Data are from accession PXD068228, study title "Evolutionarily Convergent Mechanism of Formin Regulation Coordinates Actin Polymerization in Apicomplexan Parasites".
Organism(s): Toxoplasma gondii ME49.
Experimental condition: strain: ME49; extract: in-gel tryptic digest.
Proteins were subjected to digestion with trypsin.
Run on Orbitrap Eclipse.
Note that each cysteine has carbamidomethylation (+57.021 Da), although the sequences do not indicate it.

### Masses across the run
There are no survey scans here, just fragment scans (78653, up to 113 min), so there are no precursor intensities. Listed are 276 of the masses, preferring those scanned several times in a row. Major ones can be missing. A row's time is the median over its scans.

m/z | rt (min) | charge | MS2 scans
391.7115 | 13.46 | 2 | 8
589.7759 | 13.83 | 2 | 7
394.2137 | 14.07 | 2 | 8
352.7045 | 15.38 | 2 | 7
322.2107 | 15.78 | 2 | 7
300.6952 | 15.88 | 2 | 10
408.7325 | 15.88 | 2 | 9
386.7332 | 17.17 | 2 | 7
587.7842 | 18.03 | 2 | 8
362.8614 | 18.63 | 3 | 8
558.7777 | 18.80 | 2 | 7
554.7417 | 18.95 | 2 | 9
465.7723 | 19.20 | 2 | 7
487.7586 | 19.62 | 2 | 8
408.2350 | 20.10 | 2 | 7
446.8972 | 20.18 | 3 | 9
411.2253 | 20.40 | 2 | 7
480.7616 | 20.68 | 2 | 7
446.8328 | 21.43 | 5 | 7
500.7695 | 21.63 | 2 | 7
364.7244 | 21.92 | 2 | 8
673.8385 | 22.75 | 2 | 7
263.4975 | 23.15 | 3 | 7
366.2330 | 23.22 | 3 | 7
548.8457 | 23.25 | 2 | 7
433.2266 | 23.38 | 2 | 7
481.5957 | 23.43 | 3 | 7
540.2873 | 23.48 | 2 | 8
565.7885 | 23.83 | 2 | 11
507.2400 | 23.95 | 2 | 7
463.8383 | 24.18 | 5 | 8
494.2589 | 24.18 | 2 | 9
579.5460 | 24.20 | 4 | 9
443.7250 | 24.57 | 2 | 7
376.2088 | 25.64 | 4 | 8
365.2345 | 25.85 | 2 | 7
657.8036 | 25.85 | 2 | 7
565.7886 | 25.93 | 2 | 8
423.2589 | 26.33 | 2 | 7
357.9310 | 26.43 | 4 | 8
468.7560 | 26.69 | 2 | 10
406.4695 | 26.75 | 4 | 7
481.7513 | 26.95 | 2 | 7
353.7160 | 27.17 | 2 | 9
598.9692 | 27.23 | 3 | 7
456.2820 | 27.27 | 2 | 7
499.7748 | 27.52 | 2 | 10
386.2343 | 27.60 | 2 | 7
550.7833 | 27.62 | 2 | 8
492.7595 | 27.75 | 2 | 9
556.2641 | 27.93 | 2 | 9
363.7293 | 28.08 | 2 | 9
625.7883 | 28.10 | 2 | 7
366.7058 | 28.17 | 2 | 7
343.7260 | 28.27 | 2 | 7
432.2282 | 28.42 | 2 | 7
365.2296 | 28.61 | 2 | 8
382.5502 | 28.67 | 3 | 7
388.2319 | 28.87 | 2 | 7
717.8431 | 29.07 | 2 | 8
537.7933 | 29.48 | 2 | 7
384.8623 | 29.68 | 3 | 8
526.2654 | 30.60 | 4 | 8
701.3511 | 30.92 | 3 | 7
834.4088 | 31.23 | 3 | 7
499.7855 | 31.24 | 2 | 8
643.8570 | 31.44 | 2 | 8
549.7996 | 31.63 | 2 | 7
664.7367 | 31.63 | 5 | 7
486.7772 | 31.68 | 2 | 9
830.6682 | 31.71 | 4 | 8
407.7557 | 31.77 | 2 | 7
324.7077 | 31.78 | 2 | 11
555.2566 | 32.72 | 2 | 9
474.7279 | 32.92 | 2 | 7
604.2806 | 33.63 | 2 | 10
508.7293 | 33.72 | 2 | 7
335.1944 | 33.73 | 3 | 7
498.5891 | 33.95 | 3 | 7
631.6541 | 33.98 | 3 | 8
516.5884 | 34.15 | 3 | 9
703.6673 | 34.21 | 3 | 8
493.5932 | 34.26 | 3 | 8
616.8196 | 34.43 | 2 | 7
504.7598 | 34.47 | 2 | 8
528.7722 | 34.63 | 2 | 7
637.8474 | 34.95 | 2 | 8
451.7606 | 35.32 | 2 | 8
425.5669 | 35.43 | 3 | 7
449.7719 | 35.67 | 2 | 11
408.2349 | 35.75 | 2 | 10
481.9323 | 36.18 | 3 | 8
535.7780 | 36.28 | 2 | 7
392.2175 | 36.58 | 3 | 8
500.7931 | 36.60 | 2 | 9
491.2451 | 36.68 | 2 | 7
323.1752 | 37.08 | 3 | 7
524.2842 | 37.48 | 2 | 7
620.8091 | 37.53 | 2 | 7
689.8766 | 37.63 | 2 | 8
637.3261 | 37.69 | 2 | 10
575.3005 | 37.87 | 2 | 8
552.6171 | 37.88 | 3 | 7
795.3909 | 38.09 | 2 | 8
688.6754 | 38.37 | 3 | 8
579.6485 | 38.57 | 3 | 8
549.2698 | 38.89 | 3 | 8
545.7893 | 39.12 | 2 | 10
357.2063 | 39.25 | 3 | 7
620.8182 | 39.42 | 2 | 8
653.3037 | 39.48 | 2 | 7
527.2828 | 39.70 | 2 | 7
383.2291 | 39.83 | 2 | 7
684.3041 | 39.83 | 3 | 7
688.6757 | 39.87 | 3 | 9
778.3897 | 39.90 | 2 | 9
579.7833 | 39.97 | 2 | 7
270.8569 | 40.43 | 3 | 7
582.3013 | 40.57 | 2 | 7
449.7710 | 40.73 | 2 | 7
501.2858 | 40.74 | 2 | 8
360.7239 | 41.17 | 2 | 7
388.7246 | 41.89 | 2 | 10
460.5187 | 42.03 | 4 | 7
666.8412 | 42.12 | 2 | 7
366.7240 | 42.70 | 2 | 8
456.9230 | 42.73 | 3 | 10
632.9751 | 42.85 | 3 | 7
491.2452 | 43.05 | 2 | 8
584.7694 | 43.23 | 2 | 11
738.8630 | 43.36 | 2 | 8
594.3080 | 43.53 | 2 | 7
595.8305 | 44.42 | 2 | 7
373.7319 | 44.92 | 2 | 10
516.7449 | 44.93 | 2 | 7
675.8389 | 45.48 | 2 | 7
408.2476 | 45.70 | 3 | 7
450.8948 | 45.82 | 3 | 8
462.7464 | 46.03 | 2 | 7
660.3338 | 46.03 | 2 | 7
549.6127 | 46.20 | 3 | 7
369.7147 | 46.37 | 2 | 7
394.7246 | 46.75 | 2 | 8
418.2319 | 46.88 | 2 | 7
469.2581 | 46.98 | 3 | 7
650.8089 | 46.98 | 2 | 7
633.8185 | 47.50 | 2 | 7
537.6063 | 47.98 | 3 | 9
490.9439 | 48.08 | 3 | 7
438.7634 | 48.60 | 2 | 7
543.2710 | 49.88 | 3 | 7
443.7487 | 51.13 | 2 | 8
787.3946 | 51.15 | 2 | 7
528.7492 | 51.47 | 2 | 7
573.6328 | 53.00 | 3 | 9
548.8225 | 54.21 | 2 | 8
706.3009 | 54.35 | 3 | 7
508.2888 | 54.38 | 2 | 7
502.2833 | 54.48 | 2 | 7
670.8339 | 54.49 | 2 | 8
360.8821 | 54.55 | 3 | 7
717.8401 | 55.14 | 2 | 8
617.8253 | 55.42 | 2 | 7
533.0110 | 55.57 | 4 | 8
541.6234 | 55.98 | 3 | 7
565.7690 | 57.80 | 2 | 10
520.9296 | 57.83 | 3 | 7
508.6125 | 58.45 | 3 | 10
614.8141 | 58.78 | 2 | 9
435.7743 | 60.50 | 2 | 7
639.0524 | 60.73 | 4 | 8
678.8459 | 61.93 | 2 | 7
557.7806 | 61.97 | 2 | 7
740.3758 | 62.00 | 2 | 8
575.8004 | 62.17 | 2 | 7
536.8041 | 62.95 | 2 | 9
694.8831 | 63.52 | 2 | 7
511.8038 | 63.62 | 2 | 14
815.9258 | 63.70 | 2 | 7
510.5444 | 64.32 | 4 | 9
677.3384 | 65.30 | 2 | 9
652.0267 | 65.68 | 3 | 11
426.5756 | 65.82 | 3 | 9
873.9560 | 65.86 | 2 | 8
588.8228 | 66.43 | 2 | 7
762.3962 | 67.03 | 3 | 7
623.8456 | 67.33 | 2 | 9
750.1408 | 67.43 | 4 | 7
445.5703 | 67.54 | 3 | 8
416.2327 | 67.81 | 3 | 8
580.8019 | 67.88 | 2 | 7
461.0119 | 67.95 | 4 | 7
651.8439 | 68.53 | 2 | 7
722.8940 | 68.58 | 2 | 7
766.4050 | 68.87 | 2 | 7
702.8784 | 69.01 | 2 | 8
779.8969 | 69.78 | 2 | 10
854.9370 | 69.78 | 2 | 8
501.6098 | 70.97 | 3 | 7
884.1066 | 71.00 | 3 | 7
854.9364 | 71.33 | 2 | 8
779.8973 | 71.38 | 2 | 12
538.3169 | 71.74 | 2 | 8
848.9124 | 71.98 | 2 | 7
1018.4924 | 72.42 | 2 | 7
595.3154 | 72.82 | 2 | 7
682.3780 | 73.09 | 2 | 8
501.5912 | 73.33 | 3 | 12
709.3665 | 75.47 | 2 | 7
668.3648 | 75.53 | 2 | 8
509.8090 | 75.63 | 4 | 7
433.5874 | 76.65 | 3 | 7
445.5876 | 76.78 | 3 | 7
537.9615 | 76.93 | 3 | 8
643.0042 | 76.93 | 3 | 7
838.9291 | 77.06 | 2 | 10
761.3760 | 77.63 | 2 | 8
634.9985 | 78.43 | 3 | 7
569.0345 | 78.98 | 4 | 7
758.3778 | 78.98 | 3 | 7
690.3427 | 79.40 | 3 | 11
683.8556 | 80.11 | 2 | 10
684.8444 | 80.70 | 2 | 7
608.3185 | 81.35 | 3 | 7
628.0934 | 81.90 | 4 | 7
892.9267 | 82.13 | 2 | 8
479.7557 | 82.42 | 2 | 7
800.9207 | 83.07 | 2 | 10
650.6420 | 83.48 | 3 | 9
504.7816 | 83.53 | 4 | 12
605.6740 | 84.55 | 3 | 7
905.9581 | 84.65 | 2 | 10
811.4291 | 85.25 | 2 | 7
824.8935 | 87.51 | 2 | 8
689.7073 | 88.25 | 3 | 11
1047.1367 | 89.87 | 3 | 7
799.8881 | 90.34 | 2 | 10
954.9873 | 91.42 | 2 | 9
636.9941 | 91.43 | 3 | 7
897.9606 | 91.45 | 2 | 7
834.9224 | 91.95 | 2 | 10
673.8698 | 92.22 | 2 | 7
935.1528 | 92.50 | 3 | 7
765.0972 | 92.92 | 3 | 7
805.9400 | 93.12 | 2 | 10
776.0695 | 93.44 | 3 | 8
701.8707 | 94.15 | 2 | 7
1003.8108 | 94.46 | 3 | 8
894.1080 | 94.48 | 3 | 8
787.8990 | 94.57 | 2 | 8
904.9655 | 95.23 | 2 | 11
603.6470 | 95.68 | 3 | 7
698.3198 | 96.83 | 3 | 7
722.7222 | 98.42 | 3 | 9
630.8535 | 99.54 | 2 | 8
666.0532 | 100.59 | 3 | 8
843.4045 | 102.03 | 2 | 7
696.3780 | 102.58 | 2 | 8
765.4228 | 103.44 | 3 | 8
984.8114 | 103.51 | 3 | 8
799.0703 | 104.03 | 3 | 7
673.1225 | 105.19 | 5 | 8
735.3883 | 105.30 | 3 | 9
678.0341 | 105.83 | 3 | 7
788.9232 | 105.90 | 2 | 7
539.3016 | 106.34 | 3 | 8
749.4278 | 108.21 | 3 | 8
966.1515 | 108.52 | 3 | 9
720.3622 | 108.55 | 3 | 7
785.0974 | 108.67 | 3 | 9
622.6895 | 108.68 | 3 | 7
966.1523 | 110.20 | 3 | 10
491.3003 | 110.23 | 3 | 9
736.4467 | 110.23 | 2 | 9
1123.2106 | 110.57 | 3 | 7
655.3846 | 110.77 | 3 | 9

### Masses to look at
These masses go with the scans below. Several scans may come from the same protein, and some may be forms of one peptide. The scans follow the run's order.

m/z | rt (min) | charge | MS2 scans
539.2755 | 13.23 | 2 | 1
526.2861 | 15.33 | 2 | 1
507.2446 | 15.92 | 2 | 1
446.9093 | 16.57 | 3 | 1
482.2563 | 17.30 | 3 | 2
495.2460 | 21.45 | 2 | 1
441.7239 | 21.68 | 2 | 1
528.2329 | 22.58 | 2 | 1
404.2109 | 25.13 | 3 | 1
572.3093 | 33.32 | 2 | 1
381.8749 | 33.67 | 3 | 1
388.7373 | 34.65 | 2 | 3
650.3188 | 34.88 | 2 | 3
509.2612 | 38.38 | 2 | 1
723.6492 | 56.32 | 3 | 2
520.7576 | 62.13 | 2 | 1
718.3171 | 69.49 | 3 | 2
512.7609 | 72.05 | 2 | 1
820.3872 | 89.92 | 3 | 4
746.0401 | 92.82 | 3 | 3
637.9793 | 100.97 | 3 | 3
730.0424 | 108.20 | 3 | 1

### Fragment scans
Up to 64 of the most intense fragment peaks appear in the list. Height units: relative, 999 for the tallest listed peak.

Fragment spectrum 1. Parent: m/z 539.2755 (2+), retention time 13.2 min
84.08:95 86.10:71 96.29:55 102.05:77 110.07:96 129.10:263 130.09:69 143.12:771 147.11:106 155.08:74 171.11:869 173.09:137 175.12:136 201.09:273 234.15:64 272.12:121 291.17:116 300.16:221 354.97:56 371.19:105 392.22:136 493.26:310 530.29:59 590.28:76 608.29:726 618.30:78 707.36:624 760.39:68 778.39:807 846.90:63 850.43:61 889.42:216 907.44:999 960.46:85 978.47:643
Fragment annotation:
* 147.11 = y1
* 234.15 = y2
* 291.17 = y3
* 392.22 = y4
* 493.26 = y5
* 608.29 = y6
* 707.36 = y7
* 778.39 = y8
* 907.44 = y9
* 978.47 = y10
* 171.11 = b2
* 300.16 = b3
* 371.19 = b4
* 129.10 = y1-H2O
* 130.09 = y1-NH3
* 590.28 = y6-H2O
* 889.42 = y9-H2O
* 960.46 = y10-H2O
* 143.12 = a2
* 173.09 = int AE-CO
* 201.09 = int AE
* 272.12 = int AEA
* 84.08 = imm. K-NH3
* 102.05 = imm. E
Leading candidate: VAEAVDTTGSK 0.99
Protein: Serine/threonine-protein phosphatase (TGME49_251850, S8GAA8)

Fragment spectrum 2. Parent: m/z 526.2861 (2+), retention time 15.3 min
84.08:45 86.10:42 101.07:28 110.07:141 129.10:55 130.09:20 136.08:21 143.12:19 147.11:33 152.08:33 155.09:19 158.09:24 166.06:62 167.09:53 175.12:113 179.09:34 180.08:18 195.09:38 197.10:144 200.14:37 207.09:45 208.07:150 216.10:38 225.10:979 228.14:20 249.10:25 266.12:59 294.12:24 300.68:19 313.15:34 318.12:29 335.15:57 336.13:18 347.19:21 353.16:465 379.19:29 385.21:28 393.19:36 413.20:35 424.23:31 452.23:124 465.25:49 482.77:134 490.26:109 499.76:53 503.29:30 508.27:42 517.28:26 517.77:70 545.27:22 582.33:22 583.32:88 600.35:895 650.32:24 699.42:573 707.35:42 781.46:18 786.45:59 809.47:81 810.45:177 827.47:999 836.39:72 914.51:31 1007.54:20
Fragment annotation:
* 175.12 = y1
* 503.29 = y4
* 600.35 = y5
* 300.68 = y5(2+)
* 699.42 = y6
* 827.47 = y7
* 482.77 = y8(2+)
* 225.10 = b2
* 353.16 = b3
* 452.23 = b4
* 158.09 = y1-NH3
* 582.33 = y5-H2O
* 583.32 = y5-NH3
* 809.47 = y7-H2O
* 810.45 = y7-NH3
* 207.09 = b2-H2O
* 335.15 = b3-H2O
* 336.13 = b3-NH3
* 197.10 = a2
* 424.23 = a4
* 517.28 = p-H2O(2+)
* 517.77 = p-NH3(2+)
* 200.14 = int QV-CO
* 216.10 = int TN
* 228.14 = int QV
* 266.12 = int HQ
* 313.15 = int PTN
* 86.10 = imm. L/I
* 101.07 = imm. Q
* 110.07 = imm. H
Leading candidate: SHQVPTNLR 0.99
Protein: Serine/threonine-protein phosphatase (TGME49_251850, S8GAA8)

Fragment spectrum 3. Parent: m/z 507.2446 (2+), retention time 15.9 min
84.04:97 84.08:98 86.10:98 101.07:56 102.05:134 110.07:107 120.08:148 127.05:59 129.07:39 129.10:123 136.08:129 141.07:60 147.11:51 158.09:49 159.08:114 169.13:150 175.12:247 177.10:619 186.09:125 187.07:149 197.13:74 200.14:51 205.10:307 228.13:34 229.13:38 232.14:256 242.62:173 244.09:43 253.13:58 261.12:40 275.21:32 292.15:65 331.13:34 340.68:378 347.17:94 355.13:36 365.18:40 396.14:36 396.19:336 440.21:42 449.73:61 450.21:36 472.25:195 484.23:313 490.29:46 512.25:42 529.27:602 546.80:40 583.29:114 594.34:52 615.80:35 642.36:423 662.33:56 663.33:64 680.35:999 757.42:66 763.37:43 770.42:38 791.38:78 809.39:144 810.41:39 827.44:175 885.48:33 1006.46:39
Fragment annotation:
* 175.12 = y1
* 232.14 = y2
* 347.17 = y3
* 484.23 = y4
* 242.62 = y4(2+)
* 583.29 = y5
* 292.15 = y5(2+)
* 680.35 = y6
* 340.68 = y6(2+)
* 809.39 = y7
* 205.10 = b2
* 158.09 = y1-NH3
* 662.33 = y6-H2O
* 663.33 = y6-NH3
* 791.38 = y7-H2O
* 396.19 = y7-H2O(2+)
* 512.25 = b5-H2O
* 177.10 = a2
* 169.13 = int PV-CO
* 197.13 = int PV
* 84.04 = imm. E-H2O
* 102.05 = imm. E
* 110.07 = imm. H
* 120.08 = imm. F
Leading candidate: GFEPVHDGR 0.99
Protein: Serine/threonine-protein phosphatase (TGME49_251850, S8GAA8)

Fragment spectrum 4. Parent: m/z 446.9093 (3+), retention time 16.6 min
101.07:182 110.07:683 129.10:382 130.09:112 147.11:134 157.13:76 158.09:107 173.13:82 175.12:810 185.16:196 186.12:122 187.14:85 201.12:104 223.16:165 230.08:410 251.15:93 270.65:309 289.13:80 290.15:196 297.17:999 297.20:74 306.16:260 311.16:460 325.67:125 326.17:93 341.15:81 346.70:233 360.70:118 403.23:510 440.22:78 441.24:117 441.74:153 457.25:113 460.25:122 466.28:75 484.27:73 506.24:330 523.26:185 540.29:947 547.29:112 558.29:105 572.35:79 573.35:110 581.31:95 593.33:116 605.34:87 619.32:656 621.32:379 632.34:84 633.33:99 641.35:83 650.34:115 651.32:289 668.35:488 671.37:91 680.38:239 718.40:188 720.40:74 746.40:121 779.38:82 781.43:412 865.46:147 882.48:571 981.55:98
Fragment annotation:
* 175.12 = y1
* 290.15 = y2
* 403.23 = y3
* 540.29 = y4
* 270.65 = y4(2+)
* 668.35 = y5
* 781.43 = y6
* 882.48 = y7
* 441.74 = y7(2+)
* 981.55 = y8
* 457.25 = b4
* 558.29 = b5
* 671.37 = b6
* 158.09 = y1-NH3
* 523.26 = y4-NH3
* 650.34 = y5-H2O
* 651.32 = y5-NH3
* 325.67 = y5-H2O(2+)
* 326.17 = y5-NH3(2+)
* 865.46 = y7-NH3
* 341.15 = b3-NH3
* 440.22 = b4-NH3
* 441.24 = p-NH3(3+)
* 173.13 = int VT-CO
* 201.12 = int VT
* 223.16 = int HI-CO
* 230.08 = int DN
* 251.15 = int HI
* 101.07 = imm. Q
* 110.07 = imm. H
Leading candidate: KDNVTLQHIDR 0.99
Protein: Serine/threonine-protein phosphatase (TGME49_251850, S8GAA8)

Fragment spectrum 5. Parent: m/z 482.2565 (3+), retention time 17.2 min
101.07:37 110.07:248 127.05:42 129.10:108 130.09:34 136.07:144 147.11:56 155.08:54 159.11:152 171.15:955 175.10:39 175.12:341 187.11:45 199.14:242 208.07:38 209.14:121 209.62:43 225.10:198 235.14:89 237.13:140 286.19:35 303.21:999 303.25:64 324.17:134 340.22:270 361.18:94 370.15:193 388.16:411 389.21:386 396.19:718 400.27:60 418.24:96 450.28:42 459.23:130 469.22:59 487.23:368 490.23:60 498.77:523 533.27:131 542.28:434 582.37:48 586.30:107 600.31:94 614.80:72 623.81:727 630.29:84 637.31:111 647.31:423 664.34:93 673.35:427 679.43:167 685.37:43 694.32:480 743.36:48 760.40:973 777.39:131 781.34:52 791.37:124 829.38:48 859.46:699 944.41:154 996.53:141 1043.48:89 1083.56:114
Fragment annotation:
* 175.12 = y1
* 303.21 = y2
* 418.24 = y3
* 209.62 = y3(2+)
* 533.27 = y4
* 647.31 = y5
* 760.40 = y6
* 859.46 = y7
* 996.53 = y8
* 498.77 = y8(2+)
* 1083.56 = y9
* 542.28 = y9(2+)
* 623.81 = y10(2+)
* 673.35 = y11(2+)
* 199.14 = b2
* 586.30 = b5
* 685.37 = b6
* 286.19 = y2-NH3
* 630.29 = y5-NH3
* 743.36 = y6-NH3
* 664.34 = y11-H2O(2+)
* 171.15 = a2
* 209.14 = int HV-CO
* 225.10 = int SH
* 237.13 = int HV
* 324.17 = int SHV
* 370.15 = int YSH-H2O
* 388.16 = int YSH
* 487.23 = int VYSH
* 110.07 = imm. H
* 136.07 = imm. Y
Leading candidate: VVYSHVINDDKR 0.99
Protein: Serine/threonine-protein phosphatase (TGME49_251850, S8GAA8)

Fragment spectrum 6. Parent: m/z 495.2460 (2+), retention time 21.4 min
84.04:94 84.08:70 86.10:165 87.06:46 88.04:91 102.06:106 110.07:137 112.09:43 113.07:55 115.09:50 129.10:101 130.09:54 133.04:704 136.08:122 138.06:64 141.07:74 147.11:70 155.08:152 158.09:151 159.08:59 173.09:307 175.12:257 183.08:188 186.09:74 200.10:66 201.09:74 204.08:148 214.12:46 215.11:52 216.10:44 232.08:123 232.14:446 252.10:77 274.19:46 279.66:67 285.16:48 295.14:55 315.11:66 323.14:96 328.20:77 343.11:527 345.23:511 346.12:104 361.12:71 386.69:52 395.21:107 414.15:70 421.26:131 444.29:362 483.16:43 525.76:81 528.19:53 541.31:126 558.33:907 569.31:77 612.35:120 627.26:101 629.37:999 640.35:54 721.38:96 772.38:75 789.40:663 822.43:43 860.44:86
Fragment annotation:
* 175.12 = y1
* 232.14 = y2
* 345.23 = y3
* 444.29 = y4
* 558.33 = y5
* 629.37 = y6
* 789.40 = y7
* 395.21 = y7(2+)
* 860.44 = y8
* 201.09 = b2
* 361.12 = b3
* 158.09 = y1-NH3
* 215.11 = y2-NH3
* 328.20 = y3-NH3
* 541.31 = y5-NH3
* 612.35 = y6-NH3
* 772.38 = y7-NH3
* 386.69 = y7-NH3(2+)
* 183.08 = b2-H2O
* 343.11 = b3-H2O
* 414.15 = b4-H2O
* 528.19 = b5-H2O
* 627.26 = b6-H2O
* 102.06 = a1
* 173.09 = a2
* 186.09 = int AN
* 204.08 = int AC-CO
* 214.12 = int NV
* 232.08 = int AC
* 285.16 = int ANV
* 346.12 = int CAN
* 84.04 = imm. E-H2O
* 86.10 = imm. L/I
* 87.06 = imm. N
* 112.09 = imm. R-NH3
* 133.04 = imm. C(cam)
Leading candidate: EACANVLGR 0.99
Protein: Serine/threonine-protein phosphatase (TGME49_251850, S8GAA8)

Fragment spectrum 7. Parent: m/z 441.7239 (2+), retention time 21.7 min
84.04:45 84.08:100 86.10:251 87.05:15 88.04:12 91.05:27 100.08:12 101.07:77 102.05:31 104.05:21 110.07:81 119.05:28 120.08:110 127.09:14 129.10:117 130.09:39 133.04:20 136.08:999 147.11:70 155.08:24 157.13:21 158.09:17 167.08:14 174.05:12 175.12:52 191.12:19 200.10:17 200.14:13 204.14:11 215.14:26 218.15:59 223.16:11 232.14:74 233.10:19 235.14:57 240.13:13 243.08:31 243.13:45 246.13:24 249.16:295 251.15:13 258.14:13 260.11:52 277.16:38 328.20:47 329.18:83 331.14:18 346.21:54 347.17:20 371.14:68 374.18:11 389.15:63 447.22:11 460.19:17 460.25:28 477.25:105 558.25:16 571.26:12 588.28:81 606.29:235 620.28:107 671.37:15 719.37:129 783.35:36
Fragment annotation:
* 147.11 = y1
* 218.15 = y2
* 346.21 = y3
* 477.25 = y4
* 606.29 = y5
* 719.37 = y6
* 277.16 = b2
* 129.10 = y1-H2O
* 130.09 = y1-NH3
* 200.14 = y2-H2O
* 328.20 = y3-H2O
* 329.18 = y3-NH3
* 588.28 = y5-H2O
* 249.16 = a2
* 200.10 = int QA
* 215.14 = int LE-CO
* 243.13 = int LE
* 260.11 = int MQ
* 331.14 = int MQA
* 371.14 = int EMQ-H2O
* 374.18 = int LEM
* 389.15 = int EMQ
* 460.19 = int EMQA
* 84.04 = imm. E-H2O
* 84.08 = imm. K-NH3
* 86.10 = imm. L/I
* 101.07 = imm. Q
* 102.05 = imm. E
* 104.05 = imm. M
* 136.08 = imm. Y
Leading candidate: YLEMQAK 0.99
Protein: Serine/threonine-protein phosphatase (TGME49_251850, S8GAA8)

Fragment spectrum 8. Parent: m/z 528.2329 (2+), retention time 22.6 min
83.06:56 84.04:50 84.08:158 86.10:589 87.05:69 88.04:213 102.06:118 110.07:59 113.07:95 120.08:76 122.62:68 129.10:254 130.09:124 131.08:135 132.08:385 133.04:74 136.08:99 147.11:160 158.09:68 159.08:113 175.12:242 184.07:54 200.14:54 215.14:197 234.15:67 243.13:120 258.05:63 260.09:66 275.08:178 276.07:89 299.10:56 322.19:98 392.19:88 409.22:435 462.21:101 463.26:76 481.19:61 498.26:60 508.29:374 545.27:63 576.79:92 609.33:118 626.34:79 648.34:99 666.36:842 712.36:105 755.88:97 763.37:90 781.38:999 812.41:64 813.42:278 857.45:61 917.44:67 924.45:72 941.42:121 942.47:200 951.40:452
Fragment annotation:
* 175.12 = y1
* 322.19 = y2
* 409.22 = y3
* 508.29 = y4
* 609.33 = y5
* 666.36 = y6
* 781.38 = y7
* 941.42 = y8
* 275.08 = b2
* 158.09 = y1-NH3
* 392.19 = y3-NH3
* 648.34 = y6-H2O
* 763.37 = y7-H2O
* 462.21 = y8-H2O(2+)
* 258.05 = b2-NH3
* 87.05 = a1
* 131.08 = int GT-CO
* 159.08 = int GT
* 276.07 = int CD
* 88.04 = imm. D
* 120.08 = imm. F
* 133.04 = imm. C(cam)
Leading candidate: NCDGTVSFR 0.99
Protein: Serine/threonine-protein phosphatase (TGME49_251850, S8GAA8)

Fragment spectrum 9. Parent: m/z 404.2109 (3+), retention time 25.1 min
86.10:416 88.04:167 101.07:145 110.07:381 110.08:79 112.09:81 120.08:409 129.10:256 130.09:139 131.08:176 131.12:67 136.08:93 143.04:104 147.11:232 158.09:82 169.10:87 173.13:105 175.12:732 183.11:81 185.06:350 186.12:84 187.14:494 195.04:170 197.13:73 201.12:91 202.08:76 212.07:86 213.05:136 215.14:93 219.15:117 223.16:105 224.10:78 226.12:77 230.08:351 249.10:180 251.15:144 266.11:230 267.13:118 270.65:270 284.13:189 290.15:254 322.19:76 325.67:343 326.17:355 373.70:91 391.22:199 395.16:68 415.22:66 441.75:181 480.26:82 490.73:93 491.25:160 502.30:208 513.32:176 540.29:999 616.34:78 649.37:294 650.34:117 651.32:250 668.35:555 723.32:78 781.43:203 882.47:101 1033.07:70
Relative to scan 4, the neutral mass is about 128.10 Da lighter. Recurring here: that scan's y1, y2, y4, y4(2+), y5, y6, y7 and y7(2+).
Fragment annotation:
* 175.12 = y1
* 290.15 = y2
* 540.29 = y4
* 270.65 = y4(2+)
* 668.35 = y5
* 781.43 = y6
* 391.22 = y6(2+)
* 882.47 = y7
* 441.75 = y7(2+)
* 230.08 = b2
* 158.09 = y1-NH3
* 650.34 = y5-H2O
* 651.32 = y5-NH3
* 325.67 = y5-H2O(2+)
* 326.17 = y5-NH3(2+)
* 212.07 = b2-H2O
* 213.05 = b2-NH3
* 88.04 = a1
* 202.08 = a2
* 173.13 = int VT-CO
* 183.11 = int VT-H2O
* 187.14 = int TL-CO
* 197.13 = int TL-H2O
* 201.12 = int VT
* 215.14 = int TL
* 223.16 = int HI-CO
* 251.15 = int HI
* 480.26 = int TLQH
* 86.10 = imm. L/I
* 101.07 = imm. Q
* 110.07 = imm. H
* 112.09 = imm. R-NH3
Leading candidate: DNVTLQHIDR 0.99
Protein: Serine/threonine-protein phosphatase (TGME49_251850, S8GAA8)

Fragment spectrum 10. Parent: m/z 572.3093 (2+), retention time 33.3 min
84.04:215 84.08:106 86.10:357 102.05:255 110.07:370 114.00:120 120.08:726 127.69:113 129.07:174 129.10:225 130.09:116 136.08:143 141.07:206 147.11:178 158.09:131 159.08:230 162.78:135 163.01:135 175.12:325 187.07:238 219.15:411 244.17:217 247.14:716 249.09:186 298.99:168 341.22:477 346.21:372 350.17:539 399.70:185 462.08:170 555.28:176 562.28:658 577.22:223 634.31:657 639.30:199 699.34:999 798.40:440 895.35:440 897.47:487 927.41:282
Fragment annotation:
* 175.12 = y1
* 562.28 = y5
* 699.34 = y6
* 350.17 = y6(2+)
* 798.40 = y7
* 399.70 = y7(2+)
* 897.47 = y8
* 247.14 = b2
* 346.21 = b3
* 158.09 = y1-NH3
* 219.15 = a2
* 86.10 = imm. L/I
* 110.07 = imm. H
* 120.08 = imm. F
Leading candidate: VFVVHGGLCR 0.99
Protein: Serine/threonine-protein phosphatase (TGME49_251850, S8GAA8)

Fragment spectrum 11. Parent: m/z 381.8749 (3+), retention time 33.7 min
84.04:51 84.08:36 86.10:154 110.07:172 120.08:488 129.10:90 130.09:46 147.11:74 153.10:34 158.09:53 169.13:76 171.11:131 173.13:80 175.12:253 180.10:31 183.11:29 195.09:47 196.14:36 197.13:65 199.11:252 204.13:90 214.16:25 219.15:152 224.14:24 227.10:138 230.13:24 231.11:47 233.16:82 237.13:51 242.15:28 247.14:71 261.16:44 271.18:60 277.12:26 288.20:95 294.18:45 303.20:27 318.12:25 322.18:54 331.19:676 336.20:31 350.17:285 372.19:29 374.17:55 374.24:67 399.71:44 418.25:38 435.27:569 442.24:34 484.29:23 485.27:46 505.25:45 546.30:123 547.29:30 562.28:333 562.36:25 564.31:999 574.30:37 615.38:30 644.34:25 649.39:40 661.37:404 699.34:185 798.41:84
Same neutral mass as scan 10, in a different charge state and at about the same time. Shared peaks include scan 10's b2, y1, y5, y6, y6(2+), y7 and y7(2+).
Fragment annotation:
* 175.12 = y1
* 505.25 = y4
* 562.28 = y5
* 699.34 = y6
* 350.17 = y6(2+)
* 798.41 = y7
* 399.71 = y7(2+)
* 247.14 = b2
* 158.09 = y1-NH3
* 318.12 = y2-NH3
* 219.15 = a2
* 86.10 = imm. L/I
* 110.07 = imm. H
* 120.08 = imm. F
Leading candidate: VFVVHGGLCR 0.98
Protein: Serine/threonine-protein phosphatase (TGME49_251850, S8GAA8)

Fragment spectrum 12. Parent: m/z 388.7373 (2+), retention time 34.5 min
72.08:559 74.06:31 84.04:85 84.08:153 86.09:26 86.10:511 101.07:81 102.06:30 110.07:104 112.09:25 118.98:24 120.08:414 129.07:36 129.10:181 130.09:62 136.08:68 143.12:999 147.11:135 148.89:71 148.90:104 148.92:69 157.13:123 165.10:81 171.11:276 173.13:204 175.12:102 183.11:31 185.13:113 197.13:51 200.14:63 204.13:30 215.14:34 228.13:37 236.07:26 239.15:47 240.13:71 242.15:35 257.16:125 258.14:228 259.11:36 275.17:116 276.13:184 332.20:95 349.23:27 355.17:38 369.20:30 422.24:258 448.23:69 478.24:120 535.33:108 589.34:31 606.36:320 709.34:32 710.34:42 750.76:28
Fragment annotation:
* 147.11 = y1
* 275.17 = y2
* 422.24 = y3
* 535.33 = y4
* 606.36 = y5
* 171.11 = b2
* 242.15 = b3
* 129.10 = y1-H2O
* 130.09 = y1-NH3
* 257.16 = y2-H2O
* 258.14 = y2-NH3
* 143.12 = a2
* 157.13 = int AL-CO
* 185.13 = int AL
* 276.13 = int FQ
* 332.20 = int ALF
* 72.08 = imm. V
* 84.04 = imm. Q-NH3
* 84.08 = imm. K-NH3
* 86.10 = imm. L/I
* 101.07 = imm. Q
* 120.08 = imm. F
Leading candidate: AVALFQK 0.99
Protein: Serine/threonine-protein phosphatase (TGME49_251850, S8GAA8)

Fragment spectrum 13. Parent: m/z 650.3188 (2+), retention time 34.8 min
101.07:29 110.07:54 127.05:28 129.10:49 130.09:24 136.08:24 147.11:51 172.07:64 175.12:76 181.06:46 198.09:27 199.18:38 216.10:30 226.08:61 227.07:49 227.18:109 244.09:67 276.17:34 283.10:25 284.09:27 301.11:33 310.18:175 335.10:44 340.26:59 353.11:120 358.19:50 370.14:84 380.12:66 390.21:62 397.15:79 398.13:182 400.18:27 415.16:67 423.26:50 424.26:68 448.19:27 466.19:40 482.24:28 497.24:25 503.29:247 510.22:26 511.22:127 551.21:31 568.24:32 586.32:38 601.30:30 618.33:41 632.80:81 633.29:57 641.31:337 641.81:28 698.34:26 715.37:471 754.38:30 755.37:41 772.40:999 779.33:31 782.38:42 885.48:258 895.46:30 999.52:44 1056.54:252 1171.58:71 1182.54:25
Fragment annotation:
* 175.12 = y1
* 276.17 = y2
* 390.21 = y3
* 503.29 = y4
* 618.33 = y5
* 715.37 = y6
* 358.19 = y6(2+)
* 772.40 = y7
* 885.48 = y8
* 999.52 = y9
* 1056.54 = y10
* 1171.58 = y11
* 244.09 = b2
* 301.11 = b3
* 415.16 = b4
* 601.30 = y5-NH3
* 698.34 = y6-NH3
* 754.38 = y7-H2O
* 755.37 = y7-NH3
* 226.08 = b2-H2O
* 227.07 = b2-NH3
* 283.10 = b3-H2O
* 284.09 = b3-NH3
* 397.15 = b4-H2O
* 398.13 = b4-NH3
* 510.22 = b5-H2O
* 511.22 = b5-NH3
* 568.24 = b6-NH3
* 779.33 = b8-H2O
* 101.07 = a1
* 216.10 = a2
* 641.31 = p-H2O(2+)
* 641.81 = p-NH3(2+)
* 172.07 = int GN
Leading candidate: QDGNLGPDLNTR 0.99
Protein: Serine/threonine-protein phosphatase (TGME49_251850, S8GAA8)

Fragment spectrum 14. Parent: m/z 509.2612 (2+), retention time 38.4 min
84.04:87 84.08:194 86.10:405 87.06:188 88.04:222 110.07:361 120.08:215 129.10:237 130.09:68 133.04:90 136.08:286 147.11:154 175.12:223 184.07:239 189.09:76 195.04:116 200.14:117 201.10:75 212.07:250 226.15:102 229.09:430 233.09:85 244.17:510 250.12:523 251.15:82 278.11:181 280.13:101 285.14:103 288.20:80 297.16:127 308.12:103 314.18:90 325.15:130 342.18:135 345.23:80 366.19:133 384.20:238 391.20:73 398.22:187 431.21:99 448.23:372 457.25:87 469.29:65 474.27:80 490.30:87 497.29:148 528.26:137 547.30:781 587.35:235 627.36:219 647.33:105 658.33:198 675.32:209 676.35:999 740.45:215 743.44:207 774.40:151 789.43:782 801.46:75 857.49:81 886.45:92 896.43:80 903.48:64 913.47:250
Fragment annotation:
* 175.12 = y1
* 288.20 = y2
* 448.23 = y3
* 547.30 = y4
* 676.35 = y5
* 789.43 = y6
* 229.09 = b2
* 342.18 = b3
* 431.21 = y3-NH3
* 658.33 = y5-H2O
* 886.45 = y7-NH3
* 212.07 = b2-NH3
* 325.15 = b3-NH3
* 87.06 = a1
* 201.10 = a2
* 314.18 = a3
* 84.04 = imm. E-H2O
* 86.10 = imm. L/I
* 133.04 = imm. C(cam)
Leading candidate: NNLEVCIR 0.99
Protein: Serine/threonine-protein phosphatase (TGME49_251850, S8GAA8)
Further peaks fit a co-eluting peptide: NYLHFVPK, charge 2, m/z 509.28; its peaks: y1 147.11, y2 244.17, b2 278.11, y4 490.30, b4 528.26, y5 627.36, b5 675.32, y6 740.45, b6 774.40

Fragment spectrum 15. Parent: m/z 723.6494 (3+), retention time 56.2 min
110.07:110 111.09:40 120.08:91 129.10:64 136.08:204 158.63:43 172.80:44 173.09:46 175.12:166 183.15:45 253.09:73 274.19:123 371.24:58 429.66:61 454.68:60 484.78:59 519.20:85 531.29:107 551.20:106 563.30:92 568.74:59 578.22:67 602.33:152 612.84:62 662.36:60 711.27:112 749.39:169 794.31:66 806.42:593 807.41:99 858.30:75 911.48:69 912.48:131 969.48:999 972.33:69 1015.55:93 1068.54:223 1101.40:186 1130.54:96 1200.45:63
Fragment annotation:
* 175.12 = y1
* 274.19 = y2
* 531.29 = y4
* 602.33 = y5
* 749.39 = y6
* 806.42 = y7
* 969.48 = y8
* 1068.54 = y9
* 711.27 = b7
* 858.30 = b8
* 429.66 = b8(2+)
* 972.33 = b9
* 1101.40 = b10
* 551.20 = b10(2+)
* 1200.45 = b11
* 578.22 = b6-H2O
* 794.31 = b8-CH4SO
* 110.07 = imm. H
* 120.08 = imm. F
* 136.08 = imm. Y
Leading candidate: GNHESADM[+15.9949]NEVYGFAQEVR 0.99
Protein: Serine/threonine-protein phosphatase (TGME49_251850, S8GAA8)

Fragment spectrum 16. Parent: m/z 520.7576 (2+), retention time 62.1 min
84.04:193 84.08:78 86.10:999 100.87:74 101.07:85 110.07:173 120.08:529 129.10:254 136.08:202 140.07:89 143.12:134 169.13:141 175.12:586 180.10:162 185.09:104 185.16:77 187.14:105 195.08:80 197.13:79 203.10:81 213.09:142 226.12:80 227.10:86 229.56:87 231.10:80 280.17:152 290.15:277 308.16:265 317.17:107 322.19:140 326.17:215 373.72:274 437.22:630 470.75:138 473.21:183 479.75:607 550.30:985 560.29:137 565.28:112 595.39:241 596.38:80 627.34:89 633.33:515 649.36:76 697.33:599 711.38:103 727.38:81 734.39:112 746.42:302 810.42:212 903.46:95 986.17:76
Fragment annotation:
* 175.12 = y1
* 290.15 = y2
* 437.22 = y3
* 550.30 = y4
* 697.33 = y5
* 810.42 = y6
* 231.10 = b2
* 633.33 = y5-CH4SO
* 746.42 = y6-CH4SO
* 213.09 = b2-H2O
* 326.17 = b3-H2O
* 473.21 = b4-H2O
* 203.10 = a2
* 84.04 = imm. E-H2O
* 86.10 = imm. L/I
* 120.08 = imm. F
Leading candidate: ETLM[+15.9949]LFDR 0.99
Protein: Serine/threonine-protein phosphatase (TGME49_251850, S8GAA8)

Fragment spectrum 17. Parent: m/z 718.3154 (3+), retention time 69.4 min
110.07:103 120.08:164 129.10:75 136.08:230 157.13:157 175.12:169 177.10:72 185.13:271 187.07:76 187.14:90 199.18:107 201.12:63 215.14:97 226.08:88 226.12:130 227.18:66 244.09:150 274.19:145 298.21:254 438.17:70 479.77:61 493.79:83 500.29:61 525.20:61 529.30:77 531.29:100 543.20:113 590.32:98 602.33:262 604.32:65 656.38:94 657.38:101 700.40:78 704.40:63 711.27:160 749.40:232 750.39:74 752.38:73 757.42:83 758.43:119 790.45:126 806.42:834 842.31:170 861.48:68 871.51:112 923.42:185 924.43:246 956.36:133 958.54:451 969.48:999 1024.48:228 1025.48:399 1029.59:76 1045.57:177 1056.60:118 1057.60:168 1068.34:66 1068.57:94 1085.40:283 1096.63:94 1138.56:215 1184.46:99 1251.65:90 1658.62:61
Against scan 15, the neutral mass is about 16.00 Da lighter. The peaks in common include scan 15's b7, y1, y2, y4, y5, y6, y7 and y8. Shifted by that mass, divided by the ion's charge: scan 15's b10 to 1085.40, b10(2+) to 543.20, b11 to 1184.46.
Fragment annotation:
* 175.12 = y1
* 274.19 = y2
* 531.29 = y4
* 602.33 = y5
* 749.40 = y6
* 806.42 = y7
* 969.48 = y8
* 1068.57 = y9
* 438.17 = b4
* 525.20 = b5
* 711.27 = b7
* 842.31 = b8
* 956.36 = b9
* 1085.40 = b10
* 543.20 = b10(2+)
* 1184.46 = b11
* 187.07 = int AD
* 226.08 = int NE-H2O
* 244.09 = int NE
* 110.07 = imm. H
* 120.08 = imm. F
* 136.08 = imm. Y
Leading candidate: GNHESADMNEVYGFAQEVR 0.99
Protein: Serine/threonine-protein phosphatase (TGME49_251850, S8GAA8)
Further peaks fit a co-eluting peptide: HLVRPDVPAAPQLTGVPLDR, charge 3, m/z 717.74; its peaks: y4 500.29, y6 656.38, y7 757.42, b10 1056.60

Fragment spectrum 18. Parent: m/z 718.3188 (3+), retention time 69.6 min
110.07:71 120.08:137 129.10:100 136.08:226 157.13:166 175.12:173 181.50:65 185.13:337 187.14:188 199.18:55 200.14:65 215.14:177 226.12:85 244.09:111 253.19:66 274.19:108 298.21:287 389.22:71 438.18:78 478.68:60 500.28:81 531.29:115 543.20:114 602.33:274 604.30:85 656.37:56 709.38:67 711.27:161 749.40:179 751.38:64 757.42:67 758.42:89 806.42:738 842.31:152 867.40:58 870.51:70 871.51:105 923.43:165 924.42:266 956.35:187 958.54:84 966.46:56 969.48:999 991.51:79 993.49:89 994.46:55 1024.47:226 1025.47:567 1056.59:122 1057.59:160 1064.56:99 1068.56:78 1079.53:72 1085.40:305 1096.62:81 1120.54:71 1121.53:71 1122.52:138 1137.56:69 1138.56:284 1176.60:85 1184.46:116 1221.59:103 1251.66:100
Same precursor as scan 17 and at about the same time. Recurring here: that scan's b11, y1, y2, y4, y5, y6, y7 and y8.
Fragment annotation:
* 175.12 = y1
* 274.19 = y2
* 531.29 = y4
* 602.33 = y5
* 749.40 = y6
* 806.42 = y7
* 969.48 = y8
* 438.18 = b4
* 711.27 = b7
* 842.31 = b8
* 956.35 = b9
* 478.68 = b9(2+)
* 1085.40 = b10
* 543.20 = b10(2+)
* 1184.46 = b11
* 244.09 = int NE
* 110.07 = imm. H
* 120.08 = imm. F
* 136.08 = imm. Y
Leading candidate: GNHESADMNEVYGFAQEVR 0.99
Protein: Serine/threonine-protein phosphatase (TGME49_251850, S8GAA8)
Further peaks fit a co-eluting peptide: HLVRPDVPAAPQLTGVPLDR, charge 3, m/z 717.74; its peaks: y4 500.28, y6 656.37, y7 757.42, y8 870.51

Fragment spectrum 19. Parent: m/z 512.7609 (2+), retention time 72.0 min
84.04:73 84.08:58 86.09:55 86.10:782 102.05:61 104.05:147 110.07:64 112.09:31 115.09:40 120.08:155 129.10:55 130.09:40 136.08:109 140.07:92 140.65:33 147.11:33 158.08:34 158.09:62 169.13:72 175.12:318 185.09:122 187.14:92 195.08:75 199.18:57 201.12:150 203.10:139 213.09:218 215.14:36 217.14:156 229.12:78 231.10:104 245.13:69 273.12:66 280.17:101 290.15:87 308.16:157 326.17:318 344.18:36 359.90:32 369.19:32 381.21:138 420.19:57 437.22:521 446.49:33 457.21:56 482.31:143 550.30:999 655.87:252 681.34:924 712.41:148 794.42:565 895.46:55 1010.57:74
Against scan 16, the neutral mass is about 15.99 Da lighter. Recurring here: scan 16's b2, y1, y2, y3 and y4. Moved by the same mass: scan 16's y5 to 681.34, y6 to 794.42.
Fragment annotation:
* 175.12 = y1
* 290.15 = y2
* 437.22 = y3
* 550.30 = y4
* 681.34 = y5
* 794.42 = y6
* 895.46 = y7
* 231.10 = b2
* 344.18 = b3
* 158.09 = y1-NH3
* 273.12 = y2-NH3
* 420.19 = y3-NH3
* 213.09 = b2-H2O
* 326.17 = b3-H2O
* 457.21 = b4-H2O
* 102.05 = a1
* 203.10 = a2
* 187.14 = int TL-CO
* 215.14 = int TL
* 217.14 = int LM-CO
* 245.13 = int LM
* 84.04 = imm. E-H2O
* 86.10 = imm. L/I
* 104.05 = imm. M
* 112.09 = imm. R-NH3
* 120.08 = imm. F
Leading candidate: ETLMLFDR 0.99
Protein: Serine/threonine-protein phosphatase (TGME49_251850, S8GAA8)

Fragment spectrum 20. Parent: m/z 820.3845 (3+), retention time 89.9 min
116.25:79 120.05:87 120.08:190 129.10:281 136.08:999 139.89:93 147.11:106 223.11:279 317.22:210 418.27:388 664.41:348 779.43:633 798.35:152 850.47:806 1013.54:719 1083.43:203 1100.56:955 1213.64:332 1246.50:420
Fragment annotation:
* 147.11 = y1
* 317.22 = y3
* 418.27 = y4
* 664.41 = y6
* 779.43 = y7
* 850.47 = y8
* 1013.54 = y9
* 1100.56 = y10
* 1213.64 = y11
* 1083.43 = b10
* 1246.50 = b11
* 129.10 = y1-H2O
* 120.08 = imm. F
* 136.08 = imm. Y
Leading candidate: FKDYNEGGDGYLSYADFVTGIK 0.90
Protein: Serine/threonine-protein phosphatase (TGME49_251850, S8GAA8)

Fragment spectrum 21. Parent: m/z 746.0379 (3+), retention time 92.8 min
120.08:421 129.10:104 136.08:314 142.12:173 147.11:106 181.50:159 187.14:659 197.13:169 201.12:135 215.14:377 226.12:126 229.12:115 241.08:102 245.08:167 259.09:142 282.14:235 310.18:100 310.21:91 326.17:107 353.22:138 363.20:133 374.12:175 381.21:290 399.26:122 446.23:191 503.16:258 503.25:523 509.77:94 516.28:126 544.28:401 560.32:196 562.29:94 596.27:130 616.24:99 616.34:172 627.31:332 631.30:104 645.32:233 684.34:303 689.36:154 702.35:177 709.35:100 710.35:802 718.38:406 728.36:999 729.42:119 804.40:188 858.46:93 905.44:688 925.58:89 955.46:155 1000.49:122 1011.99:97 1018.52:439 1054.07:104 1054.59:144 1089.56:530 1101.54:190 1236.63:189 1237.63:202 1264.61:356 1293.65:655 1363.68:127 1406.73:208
Fragment annotation:
* 147.11 = y1
* 310.18 = y2
* 560.32 = y4
* 689.36 = y5
* 804.40 = y6
* 905.44 = y7
* 1018.52 = y8
* 509.77 = y8(2+)
* 1089.56 = y9
* 1236.63 = y10
* 1293.65 = y11
* 1406.73 = y12
* 215.14 = b2
* 1000.49 = b9
* 129.10 = y1-H2O
* 197.13 = b2-H2O
* 310.21 = b3-H2O
* 187.14 = a2
* 374.12 = int DEE
* 503.16 = int DEEE
* 120.08 = imm. F
* 136.08 = imm. Y
* 1237.63 = y10 13C
Leading candidate: LTIDEEELGFALTDEHLYK 0.99
Protein: Serine/threonine-protein phosphatase (TGME49_251850, S8GAA8)

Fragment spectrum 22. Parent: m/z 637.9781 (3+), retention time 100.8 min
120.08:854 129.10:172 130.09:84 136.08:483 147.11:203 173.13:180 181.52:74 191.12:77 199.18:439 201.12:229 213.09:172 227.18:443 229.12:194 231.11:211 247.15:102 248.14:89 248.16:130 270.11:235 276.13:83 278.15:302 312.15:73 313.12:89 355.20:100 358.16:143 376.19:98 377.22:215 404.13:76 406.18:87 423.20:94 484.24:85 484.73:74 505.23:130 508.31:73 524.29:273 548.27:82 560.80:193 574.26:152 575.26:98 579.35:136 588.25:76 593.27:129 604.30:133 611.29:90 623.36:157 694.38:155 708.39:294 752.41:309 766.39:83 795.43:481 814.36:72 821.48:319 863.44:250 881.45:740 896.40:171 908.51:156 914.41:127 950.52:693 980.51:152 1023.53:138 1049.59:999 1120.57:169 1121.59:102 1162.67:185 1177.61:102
Fragment annotation:
* 147.11 = y1
* 248.16 = y2
* 508.31 = y4
* 579.35 = y5
* 694.38 = y6
* 795.43 = y7
* 908.51 = y8
* 1023.53 = y9
* 1120.57 = y10
* 560.80 = y10(2+)
* 1177.61 = y11
* 404.13 = b4
* 588.25 = b6
* 129.10 = y1-H2O
* 130.09 = y1-NH3
* 270.11 = int GPD
* 120.08 = imm. F
Leading candidate: GADCIAFGPDITDAFLTK 0.99
Protein: Serine/threonine-protein phosphatase (TGME49_251850, S8GAA8)
Further peaks fit a co-eluting peptide: QFFSTYGTVEEVFVMK, charge 3, m/z 637.98; its peaks: b2 276.13, y2 278.15, y3 377.22, b3 423.20, y4 524.29, b5 611.29, y5 623.36, y6 752.41, y7 881.45, y8 980.51

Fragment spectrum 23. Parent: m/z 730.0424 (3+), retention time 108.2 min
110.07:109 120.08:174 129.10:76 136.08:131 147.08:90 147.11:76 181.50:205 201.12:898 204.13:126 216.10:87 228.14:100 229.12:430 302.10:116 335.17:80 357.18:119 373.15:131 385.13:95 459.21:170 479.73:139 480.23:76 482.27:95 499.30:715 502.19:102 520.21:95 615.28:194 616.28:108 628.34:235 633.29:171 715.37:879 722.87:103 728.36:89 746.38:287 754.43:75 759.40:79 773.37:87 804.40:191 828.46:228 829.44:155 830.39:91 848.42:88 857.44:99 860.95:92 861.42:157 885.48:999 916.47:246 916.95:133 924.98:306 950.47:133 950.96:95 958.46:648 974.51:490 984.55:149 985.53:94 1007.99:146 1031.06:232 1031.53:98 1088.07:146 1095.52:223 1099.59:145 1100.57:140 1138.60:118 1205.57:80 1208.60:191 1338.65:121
Fragment annotation:
* 499.30 = y4
* 628.34 = y5
* 715.37 = y6
* 828.46 = y7
* 885.48 = y8
* 984.55 = y9
* 1099.59 = y10
* 520.21 = b4
* 633.29 = b5
* 746.38 = b6
* 373.15 = b3-H2O
* 502.19 = b4-H2O
* 615.28 = b5-H2O
* 728.36 = b6-H2O
* 830.39 = b7-NH3
* 958.46 = b8-H2O
* 201.12 = int LS
* 228.14 = int QV
* 229.12 = int LD
* 357.18 = int NEL
* 459.21 = int TELD
* 120.08 = imm. F
Leading candidate: EFNELITELDVGLSEPQVR 0.99
Protein: Serine/threonine-protein phosphatase (TGME49_251850, S8GAA8)

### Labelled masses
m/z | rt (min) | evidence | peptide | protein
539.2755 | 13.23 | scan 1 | VAEAVDTTGSK | Serine/threonine-protein phosphatase (S8GAA8)
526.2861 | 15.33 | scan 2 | SHQVPTNLR | Serine/threonine-protein phosphatase (S8GAA8)
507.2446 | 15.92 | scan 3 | GFEPVHDGR | Serine/threonine-protein phosphatase (S8GAA8)
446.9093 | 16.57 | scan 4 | KDNVTLQHIDR | Serine/threonine-protein phosphatase (S8GAA8)
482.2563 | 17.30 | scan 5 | VVYSHVINDDKR | Serine/threonine-protein phosphatase (S8GAA8)
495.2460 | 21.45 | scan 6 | EACANVLGR | Serine/threonine-protein phosphatase (S8GAA8)
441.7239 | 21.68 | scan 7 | YLEMQAK | Serine/threonine-protein phosphatase (S8GAA8)
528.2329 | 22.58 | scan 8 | NCDGTVSFR | Serine/threonine-protein phosphatase (S8GAA8)
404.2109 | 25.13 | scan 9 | DNVTLQHIDR | Serine/threonine-protein phosphatase (S8GAA8)
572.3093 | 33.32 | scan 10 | VFVVHGGLCR | Serine/threonine-protein phosphatase (S8GAA8)
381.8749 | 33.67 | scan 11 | VFVVHGGLCR | Serine/threonine-protein phosphatase (S8GAA8)
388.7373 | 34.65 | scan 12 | AVALFQK | Serine/threonine-protein phosphatase (S8GAA8)
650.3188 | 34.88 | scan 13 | QDGNLGPDLNTR | Serine/threonine-protein phosphatase (S8GAA8)
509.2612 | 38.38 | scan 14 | NNLEVCIR | Serine/threonine-protein phosphatase (S8GAA8)
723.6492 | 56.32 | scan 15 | GNHESADM[+15.9949]NEVYGFAQEVR | Serine/threonine-protein phosphatase (S8GAA8)
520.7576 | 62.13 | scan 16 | ETLM[+15.9949]LFDR | Serine/threonine-protein phosphatase (S8GAA8)
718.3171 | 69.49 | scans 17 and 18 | GNHESADMNEVYGFAQEVR | Serine/threonine-protein phosphatase (S8GAA8)
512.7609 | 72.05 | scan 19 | ETLMLFDR | Serine/threonine-protein phosphatase (S8GAA8)
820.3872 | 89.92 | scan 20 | FKDYNEGGDGYLSYADFVTGIK | Serine/threonine-protein phosphatase (S8GAA8)
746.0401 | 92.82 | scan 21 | LTIDEEELGFALTDEHLYK | Serine/threonine-protein phosphatase (S8GAA8)
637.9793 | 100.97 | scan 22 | GADCIAFGPDITDAFLTK | Serine/threonine-protein phosphatase (S8GAA8)
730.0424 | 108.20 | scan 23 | EFNELITELDVGLSEPQVR | Serine/threonine-protein phosphatase (S8GAA8)

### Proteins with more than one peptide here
- Scans 1, 2, 3, 4, 5, 6, 7, 8, 9, 10, 11, 12, 13, 14, 15, 16, 17, 18, 19, 20, 21, 22 and 23: 19 peptides of Serine/threonine-protein phosphatase (TGME49_251850, S8GAA8). These scans cover residues 339-357, 385-405, 444-487, 551-557, 608-616, 680-715, 745-756, 789-800, 808-836 and 838-867 of its 1034 residues.